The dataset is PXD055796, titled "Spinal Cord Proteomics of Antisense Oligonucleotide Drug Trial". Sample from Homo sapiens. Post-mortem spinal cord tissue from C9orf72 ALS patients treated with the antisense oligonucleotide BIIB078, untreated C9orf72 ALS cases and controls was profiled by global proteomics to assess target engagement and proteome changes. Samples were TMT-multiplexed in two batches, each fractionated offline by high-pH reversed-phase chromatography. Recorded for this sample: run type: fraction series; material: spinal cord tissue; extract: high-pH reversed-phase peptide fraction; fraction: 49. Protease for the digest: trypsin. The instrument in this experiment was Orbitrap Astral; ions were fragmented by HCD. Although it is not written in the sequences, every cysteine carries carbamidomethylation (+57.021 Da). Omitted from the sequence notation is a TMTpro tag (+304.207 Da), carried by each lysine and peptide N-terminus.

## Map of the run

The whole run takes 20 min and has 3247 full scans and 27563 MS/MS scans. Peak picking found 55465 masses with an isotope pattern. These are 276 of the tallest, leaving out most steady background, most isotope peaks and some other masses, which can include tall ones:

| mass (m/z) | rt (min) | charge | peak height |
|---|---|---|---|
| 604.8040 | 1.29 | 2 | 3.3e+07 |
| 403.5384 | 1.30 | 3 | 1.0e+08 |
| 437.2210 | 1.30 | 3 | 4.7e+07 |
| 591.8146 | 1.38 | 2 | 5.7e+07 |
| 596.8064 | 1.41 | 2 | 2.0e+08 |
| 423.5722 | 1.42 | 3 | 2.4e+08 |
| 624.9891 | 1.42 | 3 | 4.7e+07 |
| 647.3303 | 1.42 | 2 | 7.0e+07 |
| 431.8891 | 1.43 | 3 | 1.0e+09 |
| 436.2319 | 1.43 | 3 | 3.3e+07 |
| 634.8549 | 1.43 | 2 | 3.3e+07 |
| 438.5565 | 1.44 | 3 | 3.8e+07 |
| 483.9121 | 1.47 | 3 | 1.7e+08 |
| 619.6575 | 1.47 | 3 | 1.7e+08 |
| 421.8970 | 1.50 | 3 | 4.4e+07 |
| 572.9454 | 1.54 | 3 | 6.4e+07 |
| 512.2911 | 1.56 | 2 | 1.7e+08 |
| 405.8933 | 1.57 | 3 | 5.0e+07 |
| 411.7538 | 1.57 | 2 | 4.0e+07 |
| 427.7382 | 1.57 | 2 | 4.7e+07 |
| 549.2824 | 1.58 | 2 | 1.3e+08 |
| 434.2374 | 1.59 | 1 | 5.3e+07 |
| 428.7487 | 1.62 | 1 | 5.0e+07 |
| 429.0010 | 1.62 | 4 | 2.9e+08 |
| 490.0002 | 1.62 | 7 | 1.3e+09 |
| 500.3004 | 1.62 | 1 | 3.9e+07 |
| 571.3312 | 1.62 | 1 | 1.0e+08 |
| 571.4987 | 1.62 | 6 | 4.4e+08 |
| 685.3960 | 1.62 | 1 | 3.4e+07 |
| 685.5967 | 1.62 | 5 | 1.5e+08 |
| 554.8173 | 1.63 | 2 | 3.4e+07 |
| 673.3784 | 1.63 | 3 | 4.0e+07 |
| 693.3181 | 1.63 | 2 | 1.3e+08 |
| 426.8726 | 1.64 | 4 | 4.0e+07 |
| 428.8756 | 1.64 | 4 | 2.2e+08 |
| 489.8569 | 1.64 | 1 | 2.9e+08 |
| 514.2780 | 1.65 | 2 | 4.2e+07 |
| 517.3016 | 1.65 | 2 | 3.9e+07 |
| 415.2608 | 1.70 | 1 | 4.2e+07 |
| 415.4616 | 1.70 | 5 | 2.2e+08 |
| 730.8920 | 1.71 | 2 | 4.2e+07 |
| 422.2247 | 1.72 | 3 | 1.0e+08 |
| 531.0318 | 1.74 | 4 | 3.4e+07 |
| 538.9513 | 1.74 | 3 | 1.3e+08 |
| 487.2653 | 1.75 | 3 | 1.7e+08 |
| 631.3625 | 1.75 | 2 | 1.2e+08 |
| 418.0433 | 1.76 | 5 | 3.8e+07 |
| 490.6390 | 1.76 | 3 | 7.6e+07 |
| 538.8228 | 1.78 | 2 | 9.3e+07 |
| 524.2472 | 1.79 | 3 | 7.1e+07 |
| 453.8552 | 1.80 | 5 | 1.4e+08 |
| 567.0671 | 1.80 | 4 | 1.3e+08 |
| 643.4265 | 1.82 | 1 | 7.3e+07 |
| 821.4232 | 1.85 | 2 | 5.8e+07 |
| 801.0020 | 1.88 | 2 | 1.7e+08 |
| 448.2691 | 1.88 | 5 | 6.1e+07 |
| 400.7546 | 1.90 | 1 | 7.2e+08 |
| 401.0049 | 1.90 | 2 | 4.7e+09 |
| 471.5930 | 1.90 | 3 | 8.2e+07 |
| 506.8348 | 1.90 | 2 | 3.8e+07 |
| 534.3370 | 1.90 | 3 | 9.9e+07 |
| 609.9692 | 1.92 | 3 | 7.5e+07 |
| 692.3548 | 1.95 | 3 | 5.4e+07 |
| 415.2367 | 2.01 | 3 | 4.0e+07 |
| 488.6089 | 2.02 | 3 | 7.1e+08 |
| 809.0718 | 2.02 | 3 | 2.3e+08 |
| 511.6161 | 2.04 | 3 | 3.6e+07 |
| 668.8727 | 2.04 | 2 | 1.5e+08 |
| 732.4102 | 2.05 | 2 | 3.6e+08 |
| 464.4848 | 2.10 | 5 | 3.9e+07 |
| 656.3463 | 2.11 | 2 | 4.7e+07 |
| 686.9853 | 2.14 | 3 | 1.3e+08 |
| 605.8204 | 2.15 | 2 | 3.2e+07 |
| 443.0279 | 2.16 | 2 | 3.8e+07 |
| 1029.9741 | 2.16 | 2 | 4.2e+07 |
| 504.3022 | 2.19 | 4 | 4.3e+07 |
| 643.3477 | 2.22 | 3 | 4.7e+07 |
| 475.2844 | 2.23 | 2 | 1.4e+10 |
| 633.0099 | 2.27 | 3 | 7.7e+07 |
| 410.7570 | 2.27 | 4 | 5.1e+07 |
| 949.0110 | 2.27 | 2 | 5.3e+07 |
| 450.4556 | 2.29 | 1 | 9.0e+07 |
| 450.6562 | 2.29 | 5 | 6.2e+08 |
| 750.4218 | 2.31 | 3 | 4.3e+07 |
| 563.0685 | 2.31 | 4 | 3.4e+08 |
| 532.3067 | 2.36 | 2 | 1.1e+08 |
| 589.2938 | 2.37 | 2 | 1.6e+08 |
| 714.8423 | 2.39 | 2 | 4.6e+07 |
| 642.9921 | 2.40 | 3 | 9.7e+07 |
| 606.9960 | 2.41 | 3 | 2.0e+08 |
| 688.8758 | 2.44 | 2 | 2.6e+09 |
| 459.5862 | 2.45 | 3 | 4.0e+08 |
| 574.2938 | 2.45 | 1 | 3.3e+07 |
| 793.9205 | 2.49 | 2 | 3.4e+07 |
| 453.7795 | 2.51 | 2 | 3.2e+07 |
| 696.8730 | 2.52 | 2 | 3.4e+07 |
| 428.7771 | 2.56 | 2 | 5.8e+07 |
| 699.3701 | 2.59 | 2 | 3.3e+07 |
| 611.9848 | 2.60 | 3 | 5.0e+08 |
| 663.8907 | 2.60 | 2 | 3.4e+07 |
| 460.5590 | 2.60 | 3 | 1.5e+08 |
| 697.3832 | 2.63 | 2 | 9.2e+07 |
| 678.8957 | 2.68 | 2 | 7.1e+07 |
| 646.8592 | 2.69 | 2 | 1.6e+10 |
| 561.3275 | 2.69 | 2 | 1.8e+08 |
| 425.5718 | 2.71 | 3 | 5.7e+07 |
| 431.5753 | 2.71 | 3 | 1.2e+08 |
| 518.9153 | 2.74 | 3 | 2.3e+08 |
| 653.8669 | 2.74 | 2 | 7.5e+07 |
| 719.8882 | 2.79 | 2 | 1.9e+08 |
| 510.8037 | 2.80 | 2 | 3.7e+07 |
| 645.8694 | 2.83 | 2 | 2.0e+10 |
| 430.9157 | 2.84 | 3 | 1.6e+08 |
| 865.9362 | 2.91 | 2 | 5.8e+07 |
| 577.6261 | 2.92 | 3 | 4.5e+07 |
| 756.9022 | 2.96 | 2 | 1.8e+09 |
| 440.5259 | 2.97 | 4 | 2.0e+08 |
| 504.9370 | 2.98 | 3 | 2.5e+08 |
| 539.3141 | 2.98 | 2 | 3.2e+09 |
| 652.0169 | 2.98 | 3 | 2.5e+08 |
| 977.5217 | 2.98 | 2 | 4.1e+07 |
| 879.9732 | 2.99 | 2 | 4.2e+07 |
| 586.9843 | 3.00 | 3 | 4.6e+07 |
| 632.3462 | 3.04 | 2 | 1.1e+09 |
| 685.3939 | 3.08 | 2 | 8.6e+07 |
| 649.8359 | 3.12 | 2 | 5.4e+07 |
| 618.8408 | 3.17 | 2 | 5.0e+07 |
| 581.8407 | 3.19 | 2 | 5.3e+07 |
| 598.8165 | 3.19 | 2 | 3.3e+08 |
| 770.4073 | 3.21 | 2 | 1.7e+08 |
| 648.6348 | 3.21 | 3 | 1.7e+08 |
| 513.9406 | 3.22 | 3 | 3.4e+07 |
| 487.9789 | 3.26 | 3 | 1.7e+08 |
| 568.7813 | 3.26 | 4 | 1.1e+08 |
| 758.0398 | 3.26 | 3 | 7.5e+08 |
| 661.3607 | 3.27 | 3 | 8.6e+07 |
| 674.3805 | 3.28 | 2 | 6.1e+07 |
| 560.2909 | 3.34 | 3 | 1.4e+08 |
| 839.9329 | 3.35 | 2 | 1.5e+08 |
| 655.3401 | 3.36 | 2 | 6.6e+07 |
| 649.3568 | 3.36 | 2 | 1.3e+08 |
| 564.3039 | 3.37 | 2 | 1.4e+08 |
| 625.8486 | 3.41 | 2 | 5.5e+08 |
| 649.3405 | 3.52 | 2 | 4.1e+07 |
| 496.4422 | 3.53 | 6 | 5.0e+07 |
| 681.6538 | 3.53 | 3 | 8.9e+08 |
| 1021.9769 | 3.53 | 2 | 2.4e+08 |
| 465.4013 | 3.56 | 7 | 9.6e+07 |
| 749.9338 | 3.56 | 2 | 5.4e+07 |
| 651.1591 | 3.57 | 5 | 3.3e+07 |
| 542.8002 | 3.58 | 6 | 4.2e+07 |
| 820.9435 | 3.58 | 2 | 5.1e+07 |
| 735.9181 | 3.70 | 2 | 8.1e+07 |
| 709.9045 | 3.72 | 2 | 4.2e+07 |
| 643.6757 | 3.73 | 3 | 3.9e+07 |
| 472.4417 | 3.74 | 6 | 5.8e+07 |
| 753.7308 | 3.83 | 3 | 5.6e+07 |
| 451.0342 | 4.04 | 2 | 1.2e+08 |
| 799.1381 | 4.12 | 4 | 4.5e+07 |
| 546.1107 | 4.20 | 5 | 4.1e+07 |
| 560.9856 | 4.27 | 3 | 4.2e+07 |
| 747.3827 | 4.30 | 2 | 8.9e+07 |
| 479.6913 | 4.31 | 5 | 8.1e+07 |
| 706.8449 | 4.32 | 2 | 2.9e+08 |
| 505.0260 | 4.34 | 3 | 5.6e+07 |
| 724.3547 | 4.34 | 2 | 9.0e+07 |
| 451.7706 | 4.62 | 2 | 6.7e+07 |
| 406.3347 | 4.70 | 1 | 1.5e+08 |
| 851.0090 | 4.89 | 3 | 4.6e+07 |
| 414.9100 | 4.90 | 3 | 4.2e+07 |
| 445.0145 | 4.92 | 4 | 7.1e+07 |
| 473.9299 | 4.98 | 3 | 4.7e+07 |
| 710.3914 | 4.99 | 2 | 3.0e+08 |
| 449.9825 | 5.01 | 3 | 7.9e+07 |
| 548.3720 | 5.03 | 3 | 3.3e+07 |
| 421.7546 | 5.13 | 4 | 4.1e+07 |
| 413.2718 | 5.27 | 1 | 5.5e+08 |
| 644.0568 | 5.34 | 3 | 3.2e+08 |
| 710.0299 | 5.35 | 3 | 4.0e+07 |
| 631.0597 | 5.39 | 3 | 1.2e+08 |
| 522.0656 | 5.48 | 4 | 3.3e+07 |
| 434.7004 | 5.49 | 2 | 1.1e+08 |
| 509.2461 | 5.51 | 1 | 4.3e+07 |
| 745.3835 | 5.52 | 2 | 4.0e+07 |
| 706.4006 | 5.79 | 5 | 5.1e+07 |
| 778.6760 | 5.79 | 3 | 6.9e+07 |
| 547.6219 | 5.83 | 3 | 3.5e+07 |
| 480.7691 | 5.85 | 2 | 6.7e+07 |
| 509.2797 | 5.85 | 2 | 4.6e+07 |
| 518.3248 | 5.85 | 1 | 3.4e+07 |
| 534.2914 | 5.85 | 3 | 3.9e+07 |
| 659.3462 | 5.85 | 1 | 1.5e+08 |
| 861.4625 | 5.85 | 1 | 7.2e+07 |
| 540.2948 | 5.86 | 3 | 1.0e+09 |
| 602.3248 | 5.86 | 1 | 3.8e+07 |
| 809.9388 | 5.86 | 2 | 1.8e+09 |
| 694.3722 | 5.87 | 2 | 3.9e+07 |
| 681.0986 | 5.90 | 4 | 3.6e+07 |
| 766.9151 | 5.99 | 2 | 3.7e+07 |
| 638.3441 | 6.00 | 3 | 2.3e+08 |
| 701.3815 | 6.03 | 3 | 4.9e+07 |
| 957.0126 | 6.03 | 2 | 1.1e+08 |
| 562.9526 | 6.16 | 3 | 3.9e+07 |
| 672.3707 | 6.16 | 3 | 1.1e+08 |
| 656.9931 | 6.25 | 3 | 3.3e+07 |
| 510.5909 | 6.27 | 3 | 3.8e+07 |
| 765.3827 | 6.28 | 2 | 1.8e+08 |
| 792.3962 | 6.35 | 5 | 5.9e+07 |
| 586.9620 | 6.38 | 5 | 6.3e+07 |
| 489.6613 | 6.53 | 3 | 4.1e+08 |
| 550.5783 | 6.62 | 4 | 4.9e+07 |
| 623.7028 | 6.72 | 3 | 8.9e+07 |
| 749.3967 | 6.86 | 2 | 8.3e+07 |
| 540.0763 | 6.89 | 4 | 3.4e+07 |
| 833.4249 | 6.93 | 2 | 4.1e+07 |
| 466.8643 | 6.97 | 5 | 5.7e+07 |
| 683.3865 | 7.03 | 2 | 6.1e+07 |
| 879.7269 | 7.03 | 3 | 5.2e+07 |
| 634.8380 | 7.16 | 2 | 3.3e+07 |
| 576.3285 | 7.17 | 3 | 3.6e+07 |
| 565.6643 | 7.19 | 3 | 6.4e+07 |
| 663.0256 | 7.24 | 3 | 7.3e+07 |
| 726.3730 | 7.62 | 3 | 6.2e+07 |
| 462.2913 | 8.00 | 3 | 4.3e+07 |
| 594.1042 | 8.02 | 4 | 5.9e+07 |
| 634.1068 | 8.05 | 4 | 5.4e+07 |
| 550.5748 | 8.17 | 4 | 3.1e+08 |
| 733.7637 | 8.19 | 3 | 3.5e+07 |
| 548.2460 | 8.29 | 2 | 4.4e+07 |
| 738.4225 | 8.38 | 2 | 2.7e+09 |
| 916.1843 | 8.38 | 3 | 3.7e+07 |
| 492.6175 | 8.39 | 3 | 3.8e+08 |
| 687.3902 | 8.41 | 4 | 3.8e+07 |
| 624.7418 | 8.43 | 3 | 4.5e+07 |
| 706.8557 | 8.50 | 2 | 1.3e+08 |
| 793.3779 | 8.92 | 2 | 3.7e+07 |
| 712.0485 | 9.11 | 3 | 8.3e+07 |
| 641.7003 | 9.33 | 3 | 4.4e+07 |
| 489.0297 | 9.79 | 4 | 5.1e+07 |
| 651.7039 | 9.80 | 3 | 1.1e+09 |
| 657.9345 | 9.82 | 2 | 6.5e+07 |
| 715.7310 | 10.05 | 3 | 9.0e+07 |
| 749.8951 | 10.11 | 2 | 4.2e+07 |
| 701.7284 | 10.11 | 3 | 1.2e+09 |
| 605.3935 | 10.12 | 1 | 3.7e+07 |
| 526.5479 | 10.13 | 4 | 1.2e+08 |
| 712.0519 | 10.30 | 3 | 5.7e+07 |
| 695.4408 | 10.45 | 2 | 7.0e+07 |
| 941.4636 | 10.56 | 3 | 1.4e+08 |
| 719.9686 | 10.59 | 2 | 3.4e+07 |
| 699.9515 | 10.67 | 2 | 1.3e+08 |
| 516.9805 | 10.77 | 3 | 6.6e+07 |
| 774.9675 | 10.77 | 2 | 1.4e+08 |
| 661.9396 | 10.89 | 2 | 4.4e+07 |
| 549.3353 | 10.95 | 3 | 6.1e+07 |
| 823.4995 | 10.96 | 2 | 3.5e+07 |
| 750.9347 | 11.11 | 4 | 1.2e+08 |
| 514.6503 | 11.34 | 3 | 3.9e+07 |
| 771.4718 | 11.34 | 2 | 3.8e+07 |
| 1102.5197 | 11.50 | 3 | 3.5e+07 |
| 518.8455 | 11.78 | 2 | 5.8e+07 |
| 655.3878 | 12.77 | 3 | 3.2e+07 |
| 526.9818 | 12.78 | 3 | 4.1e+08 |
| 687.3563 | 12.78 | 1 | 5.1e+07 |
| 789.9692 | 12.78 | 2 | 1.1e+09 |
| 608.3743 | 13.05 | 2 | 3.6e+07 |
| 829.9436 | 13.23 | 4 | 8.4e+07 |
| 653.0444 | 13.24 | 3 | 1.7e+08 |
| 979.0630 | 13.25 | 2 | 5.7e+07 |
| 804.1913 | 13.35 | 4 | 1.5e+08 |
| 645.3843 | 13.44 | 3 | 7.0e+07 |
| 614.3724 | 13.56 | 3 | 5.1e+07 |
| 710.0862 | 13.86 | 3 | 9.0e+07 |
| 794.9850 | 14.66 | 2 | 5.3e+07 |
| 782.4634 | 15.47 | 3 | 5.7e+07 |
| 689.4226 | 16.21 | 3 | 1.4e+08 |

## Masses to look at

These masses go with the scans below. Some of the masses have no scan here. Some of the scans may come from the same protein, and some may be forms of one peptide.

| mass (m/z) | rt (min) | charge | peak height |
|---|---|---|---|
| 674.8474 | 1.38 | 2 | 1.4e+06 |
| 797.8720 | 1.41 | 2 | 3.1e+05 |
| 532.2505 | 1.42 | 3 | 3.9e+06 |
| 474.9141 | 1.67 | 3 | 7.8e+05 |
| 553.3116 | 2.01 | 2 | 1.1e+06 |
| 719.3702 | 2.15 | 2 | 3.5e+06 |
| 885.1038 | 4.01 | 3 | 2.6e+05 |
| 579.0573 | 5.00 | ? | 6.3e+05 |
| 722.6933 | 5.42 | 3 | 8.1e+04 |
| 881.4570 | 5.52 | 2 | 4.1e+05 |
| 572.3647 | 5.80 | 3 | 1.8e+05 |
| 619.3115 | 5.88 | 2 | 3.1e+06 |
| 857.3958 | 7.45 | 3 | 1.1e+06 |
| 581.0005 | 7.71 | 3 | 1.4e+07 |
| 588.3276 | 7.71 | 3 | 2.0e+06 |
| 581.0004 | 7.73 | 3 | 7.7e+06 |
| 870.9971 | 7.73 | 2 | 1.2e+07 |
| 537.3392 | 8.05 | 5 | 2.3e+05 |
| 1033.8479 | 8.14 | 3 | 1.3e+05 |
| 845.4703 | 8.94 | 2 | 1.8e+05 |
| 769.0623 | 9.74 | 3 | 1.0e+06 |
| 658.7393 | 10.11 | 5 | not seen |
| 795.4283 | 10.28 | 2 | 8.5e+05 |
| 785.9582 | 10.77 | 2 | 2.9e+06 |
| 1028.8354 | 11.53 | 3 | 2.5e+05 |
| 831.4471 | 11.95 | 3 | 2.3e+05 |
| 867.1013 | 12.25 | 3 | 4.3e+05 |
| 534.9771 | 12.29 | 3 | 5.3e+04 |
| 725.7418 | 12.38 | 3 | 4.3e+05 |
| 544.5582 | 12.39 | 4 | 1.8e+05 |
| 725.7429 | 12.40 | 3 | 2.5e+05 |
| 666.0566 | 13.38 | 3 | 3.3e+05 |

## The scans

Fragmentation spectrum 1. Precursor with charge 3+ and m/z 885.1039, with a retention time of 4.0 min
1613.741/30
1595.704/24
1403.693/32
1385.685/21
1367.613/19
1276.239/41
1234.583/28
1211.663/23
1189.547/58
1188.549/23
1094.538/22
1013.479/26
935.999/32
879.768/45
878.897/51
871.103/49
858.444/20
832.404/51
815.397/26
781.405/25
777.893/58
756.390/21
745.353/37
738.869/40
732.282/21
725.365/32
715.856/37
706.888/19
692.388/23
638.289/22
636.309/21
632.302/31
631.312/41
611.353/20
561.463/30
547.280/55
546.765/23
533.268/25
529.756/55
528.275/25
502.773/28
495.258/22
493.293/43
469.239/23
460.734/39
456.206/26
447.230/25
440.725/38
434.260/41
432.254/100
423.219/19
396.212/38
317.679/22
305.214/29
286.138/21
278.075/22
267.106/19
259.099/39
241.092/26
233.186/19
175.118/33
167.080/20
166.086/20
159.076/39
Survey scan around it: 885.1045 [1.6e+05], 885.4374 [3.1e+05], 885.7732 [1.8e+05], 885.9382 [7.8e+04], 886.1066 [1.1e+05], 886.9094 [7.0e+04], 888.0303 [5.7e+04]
Peptide matches:
1) STGTETGSNINVNSELNPSTGNR: 90%
Source protein: Sister chromatid cohesion protein PDS5 homolog A (PDS5A, Q29RF7)
Fragment ions: 175.118 y1+; 305.214 tag ion; 447.230 y4+; 493.293 b2+; 631.312 y6+; 745.353 y7+; 858.444 y8+; 1188.549 y11+

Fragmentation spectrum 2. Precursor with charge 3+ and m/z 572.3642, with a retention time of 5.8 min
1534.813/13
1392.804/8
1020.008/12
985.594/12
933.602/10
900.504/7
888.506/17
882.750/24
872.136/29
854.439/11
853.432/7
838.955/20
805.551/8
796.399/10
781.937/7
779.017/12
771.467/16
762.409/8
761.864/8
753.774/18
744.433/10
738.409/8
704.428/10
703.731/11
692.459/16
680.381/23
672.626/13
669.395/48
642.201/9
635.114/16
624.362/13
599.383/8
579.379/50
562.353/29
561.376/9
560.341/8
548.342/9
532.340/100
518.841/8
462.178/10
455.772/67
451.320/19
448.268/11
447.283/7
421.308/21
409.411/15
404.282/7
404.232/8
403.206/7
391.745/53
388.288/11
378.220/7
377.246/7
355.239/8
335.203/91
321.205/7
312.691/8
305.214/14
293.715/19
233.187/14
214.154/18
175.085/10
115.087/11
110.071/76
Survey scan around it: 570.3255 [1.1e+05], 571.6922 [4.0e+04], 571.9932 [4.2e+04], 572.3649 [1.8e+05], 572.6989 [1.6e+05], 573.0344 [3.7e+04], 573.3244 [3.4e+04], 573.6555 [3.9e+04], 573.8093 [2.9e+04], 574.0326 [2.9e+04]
Peptide matches:
1) VQHIQLLQK: 99%
Source protein: Fibrinogen alpha chain (FGA, P02671)
Fragment ions: 110.071 imm. H; 305.214 tag ion; 335.203 b3++; 391.745 b4++; 404.282 b1+; 451.320 y1+; 455.772 b5++; 532.340 b2+; 560.341 b7-NH3++; 562.353 y2-NH3+; 579.379 y2+; 669.395 b3+; 692.459 y3+; 805.551 y4+; 933.602 y5+

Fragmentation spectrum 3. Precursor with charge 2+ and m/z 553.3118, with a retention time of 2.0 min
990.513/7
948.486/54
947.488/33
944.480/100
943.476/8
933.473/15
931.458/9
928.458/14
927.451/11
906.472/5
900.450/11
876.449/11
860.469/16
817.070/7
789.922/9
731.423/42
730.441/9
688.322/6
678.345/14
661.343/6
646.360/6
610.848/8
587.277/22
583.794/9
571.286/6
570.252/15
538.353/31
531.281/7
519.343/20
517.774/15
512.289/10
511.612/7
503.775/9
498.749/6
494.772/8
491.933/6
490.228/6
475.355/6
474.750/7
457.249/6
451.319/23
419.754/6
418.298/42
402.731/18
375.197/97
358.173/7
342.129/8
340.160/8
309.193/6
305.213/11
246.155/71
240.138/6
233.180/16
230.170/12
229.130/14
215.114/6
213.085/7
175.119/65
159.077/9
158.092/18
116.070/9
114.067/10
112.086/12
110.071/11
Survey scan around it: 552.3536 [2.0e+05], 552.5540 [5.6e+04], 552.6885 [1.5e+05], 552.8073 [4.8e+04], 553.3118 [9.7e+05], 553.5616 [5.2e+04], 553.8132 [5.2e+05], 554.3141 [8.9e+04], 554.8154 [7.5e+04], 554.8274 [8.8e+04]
Peptide matches:
1) ITPDEAR: 99%
Source protein: Isocitrate dehydrogenase [NADP], mitochondrial (IDH2, P48735)
Fragment ions: 112.086 imm. R-NH3; 158.092 y1-NH3+; 175.119 y1+; 213.085 int(PD); 229.130 y2-NH3+; 246.155 y2+; 305.213 tag ion; 342.129 int(PDE); 358.173 y3-NH3+; 375.197 y3+; 418.298 b1+; 490.228 y4+; 519.343 b2+; 570.252 y5-NH3+; 587.277 y5+; 688.322 y6+; 731.423 b4+; 860.469 b5+

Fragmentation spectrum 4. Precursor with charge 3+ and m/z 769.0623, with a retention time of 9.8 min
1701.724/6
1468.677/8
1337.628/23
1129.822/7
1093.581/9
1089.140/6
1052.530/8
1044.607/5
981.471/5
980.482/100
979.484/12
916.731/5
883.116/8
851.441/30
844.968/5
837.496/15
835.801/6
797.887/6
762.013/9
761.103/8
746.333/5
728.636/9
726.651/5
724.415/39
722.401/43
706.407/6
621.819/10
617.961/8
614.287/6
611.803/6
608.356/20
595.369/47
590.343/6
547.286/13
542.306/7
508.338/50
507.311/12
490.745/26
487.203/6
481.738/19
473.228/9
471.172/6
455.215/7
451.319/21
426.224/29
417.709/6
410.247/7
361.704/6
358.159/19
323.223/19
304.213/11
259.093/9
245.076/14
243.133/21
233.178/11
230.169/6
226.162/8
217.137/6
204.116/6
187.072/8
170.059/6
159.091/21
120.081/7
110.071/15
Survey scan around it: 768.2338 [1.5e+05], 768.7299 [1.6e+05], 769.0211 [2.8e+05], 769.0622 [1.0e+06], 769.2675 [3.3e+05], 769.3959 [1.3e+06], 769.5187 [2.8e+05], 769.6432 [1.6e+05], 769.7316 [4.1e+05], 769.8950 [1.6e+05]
Peptide matches:
1) TTTNEELEDMLESGK: 99%
Source protein: Syntaxin-1B (STX1B, P61266)
Fragment ions: 226.162 y1++; 243.133 int(EL); 245.076 int(ED); 259.093 int(EE); 358.159 int(LED); 410.247 y5-H2O++; 451.319 y1+; 487.203 int(ELED); 507.311 b2+; 508.338 y2+; 590.343 b3-H2O+; 595.369 y3+; 608.356 b3+; 706.407 y4-H2O+; 722.401 b4+; 724.415 y4+; 837.496 y5+; 851.441 b5+; 980.482 b6+; 1093.581 b7+; 1337.628 b9+; 1468.677 b10+

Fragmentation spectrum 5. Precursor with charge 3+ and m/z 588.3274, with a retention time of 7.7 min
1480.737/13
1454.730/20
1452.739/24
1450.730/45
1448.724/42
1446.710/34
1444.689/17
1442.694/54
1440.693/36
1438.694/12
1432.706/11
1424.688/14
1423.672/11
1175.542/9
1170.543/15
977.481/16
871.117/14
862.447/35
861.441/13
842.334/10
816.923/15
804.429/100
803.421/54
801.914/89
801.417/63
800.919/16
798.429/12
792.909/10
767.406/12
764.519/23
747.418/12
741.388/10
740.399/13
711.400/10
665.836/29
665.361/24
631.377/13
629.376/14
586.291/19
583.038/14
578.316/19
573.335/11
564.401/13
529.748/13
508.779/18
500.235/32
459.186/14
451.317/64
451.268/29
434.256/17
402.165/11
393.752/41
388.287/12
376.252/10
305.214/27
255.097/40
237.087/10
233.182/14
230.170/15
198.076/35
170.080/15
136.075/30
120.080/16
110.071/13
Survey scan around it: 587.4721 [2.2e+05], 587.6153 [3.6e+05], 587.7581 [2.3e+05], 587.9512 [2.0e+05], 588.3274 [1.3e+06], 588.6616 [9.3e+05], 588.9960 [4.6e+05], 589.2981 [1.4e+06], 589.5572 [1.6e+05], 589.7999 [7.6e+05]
Peptide matches:
1) ELAEDDSILK with a sodium ion in place of a proton (+21.982 Da); the site is not settled: 90%
Source protein: ATP synthase F(0) complex subunit e, mitochondrial (ATP5ME, P56385)
Fragment ions: 305.214 tag ion; 434.256 b1+; 451.268 y5++; 451.317 y1+; 508.779 y6++; 564.401 y2+; 665.361 y9++; 747.418 b4+; 764.519 y4+; 862.447 b5+

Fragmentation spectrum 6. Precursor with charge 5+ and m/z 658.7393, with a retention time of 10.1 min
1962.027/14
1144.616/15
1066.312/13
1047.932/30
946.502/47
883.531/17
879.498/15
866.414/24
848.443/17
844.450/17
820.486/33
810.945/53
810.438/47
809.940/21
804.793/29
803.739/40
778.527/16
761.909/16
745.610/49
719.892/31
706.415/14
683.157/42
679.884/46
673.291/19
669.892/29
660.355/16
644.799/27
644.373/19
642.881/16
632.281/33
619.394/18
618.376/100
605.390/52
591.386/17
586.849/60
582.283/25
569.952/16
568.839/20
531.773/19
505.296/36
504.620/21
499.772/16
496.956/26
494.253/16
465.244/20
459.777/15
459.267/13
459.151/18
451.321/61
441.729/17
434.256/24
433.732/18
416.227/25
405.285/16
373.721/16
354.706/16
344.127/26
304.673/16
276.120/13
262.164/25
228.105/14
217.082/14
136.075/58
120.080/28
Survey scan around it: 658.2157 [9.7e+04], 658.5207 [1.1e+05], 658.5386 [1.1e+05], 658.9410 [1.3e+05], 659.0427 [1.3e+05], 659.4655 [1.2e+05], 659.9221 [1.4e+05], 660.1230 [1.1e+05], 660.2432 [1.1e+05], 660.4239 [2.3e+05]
Peptide matches:
1) EALPMDTEVYESPYADPEEIRPK with an M+2 precursor: 90%
Source protein: Tyrosine-protein kinase SYK (SYK, P43405)
Fragment ions: 136.075 imm. Y; 344.127 int(PMD); 434.256 b1+; 451.321 y1+; 505.296 b2+; 586.849 y7++; 618.376 b3+; 644.373 y8++; 679.884 y9++; 809.940 y11++; 810.438 y11++ 13C; 810.945 y11++ 13C2; 844.450 y12-H2O++

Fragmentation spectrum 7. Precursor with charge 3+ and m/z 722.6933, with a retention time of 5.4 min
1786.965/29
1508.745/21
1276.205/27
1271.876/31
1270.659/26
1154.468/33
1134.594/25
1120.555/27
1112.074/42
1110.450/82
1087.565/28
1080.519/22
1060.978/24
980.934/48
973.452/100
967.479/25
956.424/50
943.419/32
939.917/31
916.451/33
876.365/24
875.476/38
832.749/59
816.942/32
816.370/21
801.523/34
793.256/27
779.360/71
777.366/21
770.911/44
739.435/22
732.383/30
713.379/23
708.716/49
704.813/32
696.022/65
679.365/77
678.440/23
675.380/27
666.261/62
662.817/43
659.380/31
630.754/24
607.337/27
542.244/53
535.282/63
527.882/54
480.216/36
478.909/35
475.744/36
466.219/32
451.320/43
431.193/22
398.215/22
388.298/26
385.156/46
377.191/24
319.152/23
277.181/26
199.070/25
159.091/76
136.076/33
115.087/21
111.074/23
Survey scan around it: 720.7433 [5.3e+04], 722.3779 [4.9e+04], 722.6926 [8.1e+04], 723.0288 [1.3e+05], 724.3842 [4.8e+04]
Peptide matches:
1) DASTWSQIPPEDTASTR: 45%
2) another sequence or form: 55%
Source protein: Interleukin-6 receptor subunit beta (IL6ST, P40189), if the peptide is right
Fragment ions: 159.091 imm. W; 535.282 y5+; 679.365 b4+; 779.360 y7+; 956.424 y9-NH3+; 973.452 y9+; 1080.519 b7+

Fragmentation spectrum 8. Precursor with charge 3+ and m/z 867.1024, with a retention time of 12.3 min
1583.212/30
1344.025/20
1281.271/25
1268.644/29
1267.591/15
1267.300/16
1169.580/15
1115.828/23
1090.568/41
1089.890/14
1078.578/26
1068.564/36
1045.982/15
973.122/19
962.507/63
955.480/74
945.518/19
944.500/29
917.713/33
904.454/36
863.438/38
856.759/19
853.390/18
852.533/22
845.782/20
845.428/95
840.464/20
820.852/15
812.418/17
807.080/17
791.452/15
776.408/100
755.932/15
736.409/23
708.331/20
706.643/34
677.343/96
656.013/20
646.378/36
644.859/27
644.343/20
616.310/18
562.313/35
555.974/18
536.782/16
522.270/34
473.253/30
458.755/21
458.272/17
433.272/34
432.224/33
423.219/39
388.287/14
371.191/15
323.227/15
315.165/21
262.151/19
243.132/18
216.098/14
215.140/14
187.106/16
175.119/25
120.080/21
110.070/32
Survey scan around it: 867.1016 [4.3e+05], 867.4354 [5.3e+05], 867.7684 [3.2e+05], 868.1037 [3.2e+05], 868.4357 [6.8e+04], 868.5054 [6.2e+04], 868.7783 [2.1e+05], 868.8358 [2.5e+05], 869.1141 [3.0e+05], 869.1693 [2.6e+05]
Peptide matches:
1) QEDVSVQLEALDIM[Oxidation]ADM[Oxidation]LSR: 99%
Source protein: Cullin-associated NEDD8-dissociated protein 1 (CAND1, Q86VP6)
Fragment ions: 175.119 y1+; 262.151 y2+; 315.165 int(SVQ); 371.191 int(QLE); 433.272 b1+; 458.272 y4-CH4SO+; 522.270 y4+; 562.313 b2+; 677.343 b3+; 708.331 y6+; 776.408 b4+; 845.428 b5-H2O+; 863.438 b5+; 904.454 y8-CH4SO+; 944.500 b6-H2O+; 962.507 b6+; 1090.568 b7+; 1267.591 y11+

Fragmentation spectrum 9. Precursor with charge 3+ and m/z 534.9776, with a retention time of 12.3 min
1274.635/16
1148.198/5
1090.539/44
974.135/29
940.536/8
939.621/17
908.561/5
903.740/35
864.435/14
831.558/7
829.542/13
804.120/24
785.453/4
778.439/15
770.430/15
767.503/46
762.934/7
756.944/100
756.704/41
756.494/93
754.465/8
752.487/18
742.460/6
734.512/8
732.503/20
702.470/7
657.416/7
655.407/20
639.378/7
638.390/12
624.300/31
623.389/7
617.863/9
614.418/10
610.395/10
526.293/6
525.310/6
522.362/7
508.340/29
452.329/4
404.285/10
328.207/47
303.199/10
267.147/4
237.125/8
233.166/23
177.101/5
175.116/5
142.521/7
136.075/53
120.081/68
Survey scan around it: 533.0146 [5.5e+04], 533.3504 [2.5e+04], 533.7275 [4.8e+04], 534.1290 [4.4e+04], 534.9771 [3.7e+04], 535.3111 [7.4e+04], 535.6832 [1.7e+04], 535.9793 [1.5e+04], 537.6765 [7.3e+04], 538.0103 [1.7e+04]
Peptide matches:
1) GYLFYFGK: 85%
2) another sequence or form: 15%
Source protein: Leukemia inhibitory factor receptor (LIFR, P42702)
Fragment ions: 120.081 imm. F; 136.075 imm. Y; 328.207 y3++; 508.340 y2+; 525.310 b2+; 610.395 a3+; 638.390 b3+; 655.407 y3+; 785.453 b4+

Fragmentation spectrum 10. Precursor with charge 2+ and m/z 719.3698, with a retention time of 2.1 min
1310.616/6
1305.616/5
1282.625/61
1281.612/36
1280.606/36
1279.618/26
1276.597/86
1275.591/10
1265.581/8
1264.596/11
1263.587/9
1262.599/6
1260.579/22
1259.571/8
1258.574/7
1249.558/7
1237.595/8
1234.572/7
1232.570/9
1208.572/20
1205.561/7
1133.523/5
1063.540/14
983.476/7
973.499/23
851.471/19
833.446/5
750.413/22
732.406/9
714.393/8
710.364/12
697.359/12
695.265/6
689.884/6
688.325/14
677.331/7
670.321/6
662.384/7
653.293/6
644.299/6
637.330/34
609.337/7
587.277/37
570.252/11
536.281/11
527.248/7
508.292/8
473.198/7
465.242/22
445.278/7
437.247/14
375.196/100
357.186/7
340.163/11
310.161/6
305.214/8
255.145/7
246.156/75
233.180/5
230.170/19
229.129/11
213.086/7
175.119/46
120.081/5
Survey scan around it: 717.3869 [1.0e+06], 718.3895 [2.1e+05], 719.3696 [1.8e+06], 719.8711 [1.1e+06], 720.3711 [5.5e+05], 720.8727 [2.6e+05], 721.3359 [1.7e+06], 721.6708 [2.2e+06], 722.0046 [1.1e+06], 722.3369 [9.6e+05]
Relative to scan 3, the neutral mass is about 332.12 Da heavier. The peaks in common include that scan's y1+, y2+, y3+, y5+ and y6+. Moved by the same mass: that scan's b1+ to 750.413 (b4+ here), b4+ to 1063.540 (b7+ here).
Peptide matches:
1) CATITPDEAR: 99%
Source protein: Isocitrate dehydrogenase [NADP], mitochondrial (IDH2, P48735)
Fragment ions: 175.119 y1+; 213.086 int(PD); 229.129 y2-NH3+; 246.156 y2+; 305.214 tag ion; 357.186 y3-H2O+; 375.196 y3+; 437.247 a1+; 465.242 b1+; 473.198 y4-NH3+; 508.292 a2+; 536.281 b2+; 570.252 y5-NH3+; 587.277 y5+; 609.337 a3+; 637.330 b3+; 670.321 y6-H2O+; 688.325 y6+; 710.364 p-H2O++; 732.406 b4-H2O+; 750.413 b4+; 833.446 b5-H2O+; 973.499 y9+; 1063.540 b7+

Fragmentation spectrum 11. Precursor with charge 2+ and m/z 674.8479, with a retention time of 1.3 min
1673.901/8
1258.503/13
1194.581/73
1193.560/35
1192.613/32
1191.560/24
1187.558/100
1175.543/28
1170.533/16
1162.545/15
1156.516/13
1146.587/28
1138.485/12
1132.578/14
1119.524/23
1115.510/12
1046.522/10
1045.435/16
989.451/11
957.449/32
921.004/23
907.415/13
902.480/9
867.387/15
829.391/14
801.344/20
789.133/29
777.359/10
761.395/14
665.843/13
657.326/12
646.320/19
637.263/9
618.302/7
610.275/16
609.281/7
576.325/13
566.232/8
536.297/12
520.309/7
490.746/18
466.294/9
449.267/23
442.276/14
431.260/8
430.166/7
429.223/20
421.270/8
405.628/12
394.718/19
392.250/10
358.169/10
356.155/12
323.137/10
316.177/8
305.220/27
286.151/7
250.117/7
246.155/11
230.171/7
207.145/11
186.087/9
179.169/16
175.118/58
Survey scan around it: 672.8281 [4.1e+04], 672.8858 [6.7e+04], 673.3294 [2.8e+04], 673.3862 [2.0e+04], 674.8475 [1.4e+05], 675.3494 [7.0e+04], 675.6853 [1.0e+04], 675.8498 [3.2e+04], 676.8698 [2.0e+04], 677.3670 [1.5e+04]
Peptide matches:
1) SGAGPGGSGGGGAR: 99%
Source protein: Translation initiation factor eIF2B subunit epsilon (EIF2B5, Q13144)
Fragment ions: 175.118 y1+; 246.155 y2+; 286.151 y3-NH3+; 392.250 b1+; 421.270 a2+; 431.260 b2-H2O+; 449.267 b2+; 520.309 b3+; 618.302 y8+; 665.843 p-H2O++; 829.391 y11+; 957.449 y13+; 1046.522 b11+

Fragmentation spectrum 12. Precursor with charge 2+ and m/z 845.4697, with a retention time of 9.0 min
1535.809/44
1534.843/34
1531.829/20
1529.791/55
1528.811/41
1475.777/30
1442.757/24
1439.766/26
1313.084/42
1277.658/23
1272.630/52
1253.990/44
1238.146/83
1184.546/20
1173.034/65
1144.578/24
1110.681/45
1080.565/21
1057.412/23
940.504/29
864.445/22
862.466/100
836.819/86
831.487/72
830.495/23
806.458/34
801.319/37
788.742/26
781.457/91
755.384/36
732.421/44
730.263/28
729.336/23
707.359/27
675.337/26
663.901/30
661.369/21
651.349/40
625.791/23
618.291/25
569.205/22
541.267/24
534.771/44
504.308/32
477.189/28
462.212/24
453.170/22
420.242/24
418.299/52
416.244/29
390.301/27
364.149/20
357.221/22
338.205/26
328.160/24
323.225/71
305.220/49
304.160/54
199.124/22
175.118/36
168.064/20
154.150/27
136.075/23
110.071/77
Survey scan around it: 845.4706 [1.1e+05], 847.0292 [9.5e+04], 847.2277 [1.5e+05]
Peptide matches:
1) LQGEVLALEEER: 99%
Source protein: Pleckstrin homology-like domain family B member 1 (PHLDB1, Q86UU1)
Fragment ions: 175.118 y1+; 304.160 y2+; 390.301 a1+; 418.299 b1+; 675.337 y5+; 729.336 y6-NH3+; 732.421 b4+; 831.487 b5+; 940.504 y8-H2O+; 1110.681 b8-H2O+; 1144.578 y10+; 1272.630 y11+

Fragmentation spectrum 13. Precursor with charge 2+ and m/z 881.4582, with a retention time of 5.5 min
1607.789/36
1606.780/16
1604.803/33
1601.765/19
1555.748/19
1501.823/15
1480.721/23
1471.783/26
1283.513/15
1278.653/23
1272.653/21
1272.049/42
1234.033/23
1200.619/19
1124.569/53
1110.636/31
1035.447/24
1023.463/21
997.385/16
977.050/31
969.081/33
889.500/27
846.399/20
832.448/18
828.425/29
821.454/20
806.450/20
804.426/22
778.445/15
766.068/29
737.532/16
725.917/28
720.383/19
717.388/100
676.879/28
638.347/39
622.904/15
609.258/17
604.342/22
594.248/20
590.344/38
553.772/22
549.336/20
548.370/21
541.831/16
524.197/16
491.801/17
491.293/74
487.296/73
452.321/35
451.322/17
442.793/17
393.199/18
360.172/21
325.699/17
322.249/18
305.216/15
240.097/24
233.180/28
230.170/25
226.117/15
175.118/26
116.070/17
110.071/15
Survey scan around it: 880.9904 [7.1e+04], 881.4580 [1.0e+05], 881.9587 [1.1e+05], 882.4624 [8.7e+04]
Peptide matches:
1) GFEPQAPEDLAQR: 90%
Source protein: DNA-directed RNA polymerase II subunit GRINL1A (POLR2M, P0CAP2)
Fragment ions: 175.118 y1+; 305.216 tag ion; 487.296 y4+; 491.293 b2-H2O+; 638.347 b3+; 717.388 b4-H2O+; 828.425 y7+; 1124.569 y10+

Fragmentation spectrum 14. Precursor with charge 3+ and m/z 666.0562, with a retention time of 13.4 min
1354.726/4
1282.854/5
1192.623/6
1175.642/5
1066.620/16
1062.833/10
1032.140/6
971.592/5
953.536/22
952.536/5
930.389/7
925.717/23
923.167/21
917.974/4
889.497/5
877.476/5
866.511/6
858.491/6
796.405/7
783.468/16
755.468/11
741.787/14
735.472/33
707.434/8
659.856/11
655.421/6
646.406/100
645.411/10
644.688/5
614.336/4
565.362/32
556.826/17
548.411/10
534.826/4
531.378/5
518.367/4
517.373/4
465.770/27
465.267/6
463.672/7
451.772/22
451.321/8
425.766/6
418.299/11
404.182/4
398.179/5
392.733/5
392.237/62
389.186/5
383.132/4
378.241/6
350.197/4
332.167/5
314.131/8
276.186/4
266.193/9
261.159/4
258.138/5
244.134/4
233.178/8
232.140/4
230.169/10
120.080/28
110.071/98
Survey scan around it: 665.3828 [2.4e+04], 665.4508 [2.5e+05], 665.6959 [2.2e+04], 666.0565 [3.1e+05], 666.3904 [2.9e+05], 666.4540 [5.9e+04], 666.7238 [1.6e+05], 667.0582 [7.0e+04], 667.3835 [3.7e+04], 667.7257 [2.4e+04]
Peptide matches:
1) LLDHFLSMGINK: 99%
Source protein: Kinesin-like protein KIF21A (KIF21A, Q7Z4S6)
Fragment ions: 110.071 imm. H; 120.080 imm. F; 261.159 int(FL); 389.186 int(LSMG); 392.237 b4++; 418.299 b1+; 451.321 y1+; 465.770 b5++; 531.378 b2+; 556.826 b7-H2O++; 565.362 y2+; 646.406 b3+; 659.856 b9++; 735.472 y4+; 755.468 a4+; 783.468 b4+; 866.511 y5+; 953.536 y6+; 1066.620 y7+

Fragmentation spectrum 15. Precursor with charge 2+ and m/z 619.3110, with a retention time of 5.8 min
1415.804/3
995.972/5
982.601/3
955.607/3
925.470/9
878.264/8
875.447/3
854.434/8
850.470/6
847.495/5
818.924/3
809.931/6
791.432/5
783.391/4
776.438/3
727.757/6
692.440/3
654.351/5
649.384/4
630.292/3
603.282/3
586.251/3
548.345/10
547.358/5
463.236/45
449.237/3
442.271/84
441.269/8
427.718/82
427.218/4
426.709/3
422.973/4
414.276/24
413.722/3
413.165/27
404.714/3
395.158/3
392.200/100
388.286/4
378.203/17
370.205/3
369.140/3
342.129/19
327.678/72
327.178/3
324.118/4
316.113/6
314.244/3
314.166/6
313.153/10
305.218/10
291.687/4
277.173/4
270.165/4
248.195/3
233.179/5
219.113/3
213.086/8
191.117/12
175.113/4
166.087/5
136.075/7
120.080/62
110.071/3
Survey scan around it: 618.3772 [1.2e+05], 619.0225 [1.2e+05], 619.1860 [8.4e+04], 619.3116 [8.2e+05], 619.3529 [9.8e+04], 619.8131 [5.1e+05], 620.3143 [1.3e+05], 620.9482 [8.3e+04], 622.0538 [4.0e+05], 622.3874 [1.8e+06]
Peptide matches:
1) HPDEAAFF: 98%
Source protein: Fibrinogen alpha chain (FGA, P02671)
Fragment ions: 110.071 imm. H; 120.080 imm. F; 166.087 y1+; 191.117 int(AF-CO); 213.086 int(PD); 219.113 int(AF); 313.153 y2+; 316.113 int(DEA); 324.118 int(PDE-H2O); 342.129 int(PDE); 392.200 b4++; 413.165 int(PDEA); 414.276 a1+; 427.718 b5++; 442.271 b1+; 463.236 b6++; 654.351 b3+; 783.391 b4+; 854.434 b5+; 925.470 b6+

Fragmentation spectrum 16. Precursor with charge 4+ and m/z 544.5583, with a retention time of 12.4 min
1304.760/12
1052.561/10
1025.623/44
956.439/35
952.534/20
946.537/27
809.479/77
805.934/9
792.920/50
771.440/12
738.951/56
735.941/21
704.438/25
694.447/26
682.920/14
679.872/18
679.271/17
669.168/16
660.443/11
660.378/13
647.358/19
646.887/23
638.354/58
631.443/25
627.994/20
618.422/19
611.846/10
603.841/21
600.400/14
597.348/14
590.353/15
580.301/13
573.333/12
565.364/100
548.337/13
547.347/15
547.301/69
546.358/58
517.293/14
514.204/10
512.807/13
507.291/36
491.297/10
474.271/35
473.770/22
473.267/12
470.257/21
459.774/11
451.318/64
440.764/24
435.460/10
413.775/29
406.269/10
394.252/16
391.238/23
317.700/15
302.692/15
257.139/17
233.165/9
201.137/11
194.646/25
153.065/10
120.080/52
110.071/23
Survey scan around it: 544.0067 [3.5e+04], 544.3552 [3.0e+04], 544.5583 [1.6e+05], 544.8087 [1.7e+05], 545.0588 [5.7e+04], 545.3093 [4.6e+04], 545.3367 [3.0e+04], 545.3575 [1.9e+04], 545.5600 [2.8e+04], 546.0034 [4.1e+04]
Peptide matches:
1) YLLDHFLSM[Oxidation]GINK: 99%
Source protein: Kinesin-like protein KIF21A (KIF21A, Q7Z4S6)
Fragment ions: 110.071 imm. H; 120.080 imm. F; 451.318 y1+; 473.770 b5++; 547.301 b6++; 548.337 y2-NH3+; 565.364 y2+; 603.841 b7++; 638.354 b8-H2O++; 647.358 b8++; 694.447 b3+; 805.934 b11++; 809.479 b4+; 946.537 b5+

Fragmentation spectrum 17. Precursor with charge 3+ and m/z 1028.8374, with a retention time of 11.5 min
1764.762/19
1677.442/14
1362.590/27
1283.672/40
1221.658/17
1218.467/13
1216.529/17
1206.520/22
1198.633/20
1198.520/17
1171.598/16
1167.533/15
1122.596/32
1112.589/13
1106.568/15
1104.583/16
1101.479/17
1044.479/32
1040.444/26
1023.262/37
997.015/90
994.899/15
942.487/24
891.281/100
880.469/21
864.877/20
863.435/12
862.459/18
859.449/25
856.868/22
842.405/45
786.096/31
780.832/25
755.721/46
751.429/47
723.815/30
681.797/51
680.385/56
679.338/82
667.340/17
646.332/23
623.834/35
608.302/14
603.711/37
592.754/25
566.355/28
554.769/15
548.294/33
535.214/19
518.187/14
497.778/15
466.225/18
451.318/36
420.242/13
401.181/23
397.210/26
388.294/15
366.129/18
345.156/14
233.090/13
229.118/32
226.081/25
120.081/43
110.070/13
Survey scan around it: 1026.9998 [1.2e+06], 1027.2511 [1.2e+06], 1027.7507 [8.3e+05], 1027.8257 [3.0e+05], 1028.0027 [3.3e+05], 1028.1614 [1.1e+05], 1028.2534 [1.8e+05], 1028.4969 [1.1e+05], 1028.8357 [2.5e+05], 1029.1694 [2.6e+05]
Peptide matches:
1) DQMYSDGNFTDVSVVEIEANDK: 99%
Source protein: Interleukin-6 receptor subunit beta (IL6ST, P40189)
Fragment ions: 120.081 imm. F; 366.129 int(YSD); 420.242 b1+; 451.318 y1+; 548.294 b2+; 566.355 y2+; 679.338 b3+; 680.385 y3+; 751.429 y4+; 842.405 b4+; 862.459 y5-H2O+; 863.435 y5-NH3+; 880.469 y5+; 1044.479 b6+; 1101.479 b7+; 1104.583 y7-H2O+; 1122.596 y7+; 1198.520 b8-NH3+; 1221.658 y8+; 1362.590 b9+; 1764.762 b13+

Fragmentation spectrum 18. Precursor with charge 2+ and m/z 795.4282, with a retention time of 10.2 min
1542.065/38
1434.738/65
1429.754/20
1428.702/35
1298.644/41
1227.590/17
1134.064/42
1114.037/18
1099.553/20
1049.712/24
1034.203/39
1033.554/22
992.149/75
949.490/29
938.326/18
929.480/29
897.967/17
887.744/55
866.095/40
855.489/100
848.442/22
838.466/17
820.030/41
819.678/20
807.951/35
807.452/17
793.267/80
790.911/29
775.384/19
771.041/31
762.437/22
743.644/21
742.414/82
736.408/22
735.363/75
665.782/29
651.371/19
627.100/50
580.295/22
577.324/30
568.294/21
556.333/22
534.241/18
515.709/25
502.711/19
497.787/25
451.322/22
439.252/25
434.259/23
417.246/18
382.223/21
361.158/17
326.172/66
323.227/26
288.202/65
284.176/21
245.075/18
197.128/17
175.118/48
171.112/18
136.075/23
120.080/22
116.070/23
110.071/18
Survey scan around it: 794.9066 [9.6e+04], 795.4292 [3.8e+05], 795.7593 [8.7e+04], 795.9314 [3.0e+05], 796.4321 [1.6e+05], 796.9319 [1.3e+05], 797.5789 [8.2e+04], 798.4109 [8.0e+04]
Peptide matches:
1) WEDIPVEELR: 99%
Source protein: Leukemia inhibitory factor receptor (LIFR, P42702)
Fragment ions: 175.118 y1+; 288.202 y2+; 326.172 int(DIP); 417.246 y3+; 439.252 int(IPVE); 568.294 int(PVEEL); 735.363 b3+; 742.414 y6+; 838.466 y7-NH3+; 848.442 b4+; 855.489 y7+; 1099.553 y9+

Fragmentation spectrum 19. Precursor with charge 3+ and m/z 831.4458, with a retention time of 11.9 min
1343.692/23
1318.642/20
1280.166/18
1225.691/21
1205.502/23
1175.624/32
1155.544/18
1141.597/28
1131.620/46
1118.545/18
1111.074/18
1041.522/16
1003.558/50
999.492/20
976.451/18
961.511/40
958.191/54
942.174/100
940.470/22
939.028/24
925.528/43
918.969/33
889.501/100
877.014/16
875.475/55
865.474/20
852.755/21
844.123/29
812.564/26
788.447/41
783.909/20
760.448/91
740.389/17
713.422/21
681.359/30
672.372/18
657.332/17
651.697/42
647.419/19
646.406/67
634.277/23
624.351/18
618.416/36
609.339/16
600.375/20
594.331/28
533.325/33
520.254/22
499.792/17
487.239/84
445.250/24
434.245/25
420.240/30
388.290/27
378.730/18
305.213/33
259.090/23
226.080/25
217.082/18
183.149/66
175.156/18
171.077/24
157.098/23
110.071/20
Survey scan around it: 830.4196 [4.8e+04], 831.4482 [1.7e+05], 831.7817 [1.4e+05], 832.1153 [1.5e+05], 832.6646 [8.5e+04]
Peptide matches:
1) DLLNELESPKEEPIEE: 99%
Source protein: WD repeat-containing protein 11 (WDR11, Q9BZH6)
Fragment ions: 259.090 y2-H2O+; 305.213 tag ion; 420.240 b1+; 487.239 y4+; 533.325 b2+; 618.416 a3+; 646.406 b3+; 681.359 y9++; 760.448 b4+; 788.447 int(PKEE); 889.501 b5+; 939.028 b11++; 1003.558 b12++; 1131.620 b7+; 1343.692 y9-H2O+

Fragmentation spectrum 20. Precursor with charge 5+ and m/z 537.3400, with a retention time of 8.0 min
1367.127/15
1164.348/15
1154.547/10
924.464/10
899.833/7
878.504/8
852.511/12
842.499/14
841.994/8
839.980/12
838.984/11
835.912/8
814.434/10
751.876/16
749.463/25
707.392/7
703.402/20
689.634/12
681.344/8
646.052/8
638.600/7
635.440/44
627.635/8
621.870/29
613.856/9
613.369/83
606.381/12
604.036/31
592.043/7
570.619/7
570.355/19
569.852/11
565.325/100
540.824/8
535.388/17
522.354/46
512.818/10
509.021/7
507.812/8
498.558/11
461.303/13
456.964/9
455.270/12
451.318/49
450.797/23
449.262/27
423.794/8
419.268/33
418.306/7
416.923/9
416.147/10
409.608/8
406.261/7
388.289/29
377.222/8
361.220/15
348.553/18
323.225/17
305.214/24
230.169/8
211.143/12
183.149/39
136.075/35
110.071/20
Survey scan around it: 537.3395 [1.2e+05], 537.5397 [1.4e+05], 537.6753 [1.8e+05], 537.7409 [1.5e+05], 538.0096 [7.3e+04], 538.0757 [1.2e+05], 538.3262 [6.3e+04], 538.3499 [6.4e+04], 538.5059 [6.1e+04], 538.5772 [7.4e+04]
Peptide matches:
1) KYNDIYKPLLAK: 99%
Source protein: Nucleosome assembly protein 1-like 5 (NAP1L5, Q96NT1)
Fragment ions: 136.075 imm. Y; 305.214 tag ion; 450.797 b2++; 451.318 y1+; 507.812 b3++; 522.354 y2+; 565.325 b4++; 613.369 b7+++; 621.870 b5++; 635.440 y3+; 703.402 b6++

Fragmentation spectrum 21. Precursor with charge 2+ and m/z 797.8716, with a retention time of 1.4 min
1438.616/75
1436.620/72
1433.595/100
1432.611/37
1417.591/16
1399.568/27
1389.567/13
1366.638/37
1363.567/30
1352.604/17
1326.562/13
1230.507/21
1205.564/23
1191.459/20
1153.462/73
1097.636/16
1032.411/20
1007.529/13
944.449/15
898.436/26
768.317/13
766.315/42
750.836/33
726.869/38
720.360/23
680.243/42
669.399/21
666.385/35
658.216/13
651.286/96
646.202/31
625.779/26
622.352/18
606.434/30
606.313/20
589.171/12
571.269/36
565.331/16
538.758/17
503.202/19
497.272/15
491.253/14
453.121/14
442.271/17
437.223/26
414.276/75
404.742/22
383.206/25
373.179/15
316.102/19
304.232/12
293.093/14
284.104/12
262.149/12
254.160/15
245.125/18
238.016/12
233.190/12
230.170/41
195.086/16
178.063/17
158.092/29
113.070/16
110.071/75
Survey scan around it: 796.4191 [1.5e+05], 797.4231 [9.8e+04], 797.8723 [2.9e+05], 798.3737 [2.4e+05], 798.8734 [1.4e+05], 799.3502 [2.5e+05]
Peptide matches:
1) HGGICDCQTSR: 99%
Source protein: Mitochondrial-processing peptidase subunit alpha (PMPCA, Q10713)
Fragment ions: 110.071 imm. H; 158.092 y1-NH3+; 245.125 y2-NH3+; 262.149 y2+; 414.276 a1+; 442.271 b1+; 491.253 y4+; 651.286 y5+; 669.399 b4+; 766.315 y6+; 944.449 b6+; 1153.462 y10+

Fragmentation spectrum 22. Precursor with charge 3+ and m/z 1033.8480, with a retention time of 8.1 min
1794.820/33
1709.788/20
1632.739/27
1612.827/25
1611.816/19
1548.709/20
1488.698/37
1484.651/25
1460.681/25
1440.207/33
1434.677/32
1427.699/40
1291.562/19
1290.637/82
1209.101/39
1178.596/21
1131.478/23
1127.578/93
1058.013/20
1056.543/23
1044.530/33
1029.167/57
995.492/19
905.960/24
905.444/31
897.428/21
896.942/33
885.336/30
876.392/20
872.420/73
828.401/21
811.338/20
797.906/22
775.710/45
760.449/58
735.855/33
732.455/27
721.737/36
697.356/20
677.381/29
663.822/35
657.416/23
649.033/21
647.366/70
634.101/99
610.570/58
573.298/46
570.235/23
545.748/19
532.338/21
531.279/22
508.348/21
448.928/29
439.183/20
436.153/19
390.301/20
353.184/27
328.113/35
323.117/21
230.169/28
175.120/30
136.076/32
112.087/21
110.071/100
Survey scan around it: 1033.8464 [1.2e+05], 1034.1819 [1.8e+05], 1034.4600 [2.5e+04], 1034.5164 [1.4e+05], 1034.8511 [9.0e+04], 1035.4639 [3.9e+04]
Peptide matches:
1) AGVDLPDDEGNTALHYAALGNQPEATR: 90%
Source protein: E3 ubiquitin-protein ligase MIB2 (MIB2, Q96AX9)
Fragment ions: 110.071 imm. H; 112.087 imm. R-NH3; 136.076 imm. Y; 175.120 y1+; 328.113 int(PDD); 532.338 b3+; 573.298 y5+; 647.366 b4+; 732.455 a5+; 760.449 b5+; 797.906 y15-NH3++; 872.420 y8+; 896.942 b15-NH3++; 905.444 b15++; 1056.543 y10+; 1058.013 b18++; 1127.578 y11+; 1290.637 y12+; 1427.699 y13+; 1488.698 b12+; 1611.816 y15+; 1612.827 y15+ 13C

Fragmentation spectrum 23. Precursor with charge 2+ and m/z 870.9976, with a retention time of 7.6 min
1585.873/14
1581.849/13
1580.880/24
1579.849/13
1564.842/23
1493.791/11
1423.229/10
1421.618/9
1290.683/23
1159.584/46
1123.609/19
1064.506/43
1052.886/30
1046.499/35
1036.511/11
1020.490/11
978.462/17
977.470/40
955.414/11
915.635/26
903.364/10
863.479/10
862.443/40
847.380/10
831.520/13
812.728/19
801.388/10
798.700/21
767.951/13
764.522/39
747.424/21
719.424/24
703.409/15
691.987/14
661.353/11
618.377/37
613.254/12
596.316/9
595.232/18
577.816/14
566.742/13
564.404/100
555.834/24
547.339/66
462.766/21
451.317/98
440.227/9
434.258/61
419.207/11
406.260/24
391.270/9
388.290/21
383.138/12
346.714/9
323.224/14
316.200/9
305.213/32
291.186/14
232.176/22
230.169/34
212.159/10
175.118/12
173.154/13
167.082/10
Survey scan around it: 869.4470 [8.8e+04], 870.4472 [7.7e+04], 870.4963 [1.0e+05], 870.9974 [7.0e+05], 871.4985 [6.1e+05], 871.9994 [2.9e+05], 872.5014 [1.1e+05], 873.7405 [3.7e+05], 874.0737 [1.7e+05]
Relative to scan 5, the neutral mass is about 21.98 Da lighter. Shared peaks include that scan's b1+, b4+, b5+, y1+, y2+ and y4+.
Peptide matches:
1) ELAEDDSILK: 99%
Source protein: ATP synthase F(0) complex subunit e, mitochondrial (ATP5ME, P56385)
Fragment ions: 305.213 tag ion; 406.260 a1+; 434.258 b1+; 451.317 y1+; 547.339 b2+; 564.404 y2+; 618.377 b3+; 719.424 a4+; 747.424 b4+; 764.522 y4+; 862.443 b5+; 977.470 b6+; 1036.511 a7+; 1046.499 b7-H2O+; 1064.506 b7+; 1123.609 y7+; 1159.584 b8-H2O+; 1290.683 b9+

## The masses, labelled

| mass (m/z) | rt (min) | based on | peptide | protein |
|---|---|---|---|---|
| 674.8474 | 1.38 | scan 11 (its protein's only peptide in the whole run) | SGAGPGGSGGGGAR | EIF2B5 (rests on one peptide) |
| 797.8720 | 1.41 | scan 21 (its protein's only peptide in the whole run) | HGGICDCQTSR | PMPCA (rests on one peptide) |
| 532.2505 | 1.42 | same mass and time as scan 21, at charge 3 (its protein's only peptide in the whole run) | HGGICDCQTSR | PMPCA (rests on one peptide) |
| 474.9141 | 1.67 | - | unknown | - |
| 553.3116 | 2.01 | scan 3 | ITPDEAR | IDH2 |
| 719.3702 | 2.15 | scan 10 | CATITPDEAR | IDH2 |
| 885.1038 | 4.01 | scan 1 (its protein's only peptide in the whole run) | STGTETGSNINVNSELNPSTGNR | PDS5A (rests on one peptide) |
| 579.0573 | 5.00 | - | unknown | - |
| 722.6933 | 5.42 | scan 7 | DASTWSQIPPEDTASTR (only a guess) | IL6ST, if the peptide is right |
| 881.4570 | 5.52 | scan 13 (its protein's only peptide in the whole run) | GFEPQAPEDLAQR | POLR2M (rests on one peptide) |
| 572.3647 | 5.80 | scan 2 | VQHIQLLQK | FGA |
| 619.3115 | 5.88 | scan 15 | HPDEAAFF | FGA |
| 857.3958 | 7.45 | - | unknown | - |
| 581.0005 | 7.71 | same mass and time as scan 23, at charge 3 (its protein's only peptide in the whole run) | ELAEDDSILK | ATP5ME (rests on one peptide) |
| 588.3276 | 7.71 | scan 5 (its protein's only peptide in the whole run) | ELAEDDSILK with a sodium ion in place of a proton (+21.982 Da); the site is not settled | ATP5ME (rests on one peptide) |
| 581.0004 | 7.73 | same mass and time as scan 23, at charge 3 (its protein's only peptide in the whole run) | ELAEDDSILK | ATP5ME (rests on one peptide) |
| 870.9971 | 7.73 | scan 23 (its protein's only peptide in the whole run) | ELAEDDSILK | ATP5ME (rests on one peptide) |
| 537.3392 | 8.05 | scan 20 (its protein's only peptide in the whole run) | KYNDIYKPLLAK | NAP1L5 (rests on one peptide) |
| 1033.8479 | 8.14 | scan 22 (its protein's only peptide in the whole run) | AGVDLPDDEGNTALHYAALGNQPEATR | MIB2 (rests on one peptide) |
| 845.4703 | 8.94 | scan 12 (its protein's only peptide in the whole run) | LQGEVLALEEER | PHLDB1 (rests on one peptide) |
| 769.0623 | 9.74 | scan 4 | TTTNEELEDMLESGK | STX1B |
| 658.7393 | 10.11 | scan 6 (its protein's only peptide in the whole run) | EALPMDTEVYESPYADPEEIRPK with an M+2 precursor | SYK (rests on one peptide) |
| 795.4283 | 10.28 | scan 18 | WEDIPVEELR | LIFR |
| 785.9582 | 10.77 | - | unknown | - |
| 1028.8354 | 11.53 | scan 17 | DQMYSDGNFTDVSVVEIEANDK | IL6ST |
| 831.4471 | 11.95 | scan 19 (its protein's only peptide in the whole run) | DLLNELESPKEEPIEE | WDR11 (rests on one peptide) |
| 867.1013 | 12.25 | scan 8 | QEDVSVQLEALDIM[Oxidation]ADM[Oxidation]LSR | CAND1 |
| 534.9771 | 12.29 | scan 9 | GYLFYFGK | LIFR |
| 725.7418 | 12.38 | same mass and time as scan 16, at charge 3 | YLLDHFLSM[Oxidation]GINK | KIF21A |
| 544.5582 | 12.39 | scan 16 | YLLDHFLSM[Oxidation]GINK | KIF21A |
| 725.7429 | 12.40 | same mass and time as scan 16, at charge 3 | YLLDHFLSM[Oxidation]GINK | KIF21A |
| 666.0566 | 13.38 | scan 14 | LLDHFLSMGINK | KIF21A |

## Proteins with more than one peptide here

- Scans 2 and 15: 2 peptides of Fibrinogen alpha chain (FGA, P02671). These scans cover residues 149-157 and 513-520 of its 866 residues.
- Scans 3 and 10: 2 peptides of Isocitrate dehydrogenase [NADP], mitochondrial (IDH2, P48735). These scans cover residues 113-122 of its 452 residues.
- Scans 9 and 18: 2 peptides of Leukemia inhibitory factor receptor (LIFR, P42702). These scans cover residues 744-753 and 758-765 of its 1097 residues.
- Scans 14 and 16: 2 peptides of Kinesin-like protein KIF21A (KIF21A, Q7Z4S6). These scans cover residues 1039-1051 of its 1674 residues.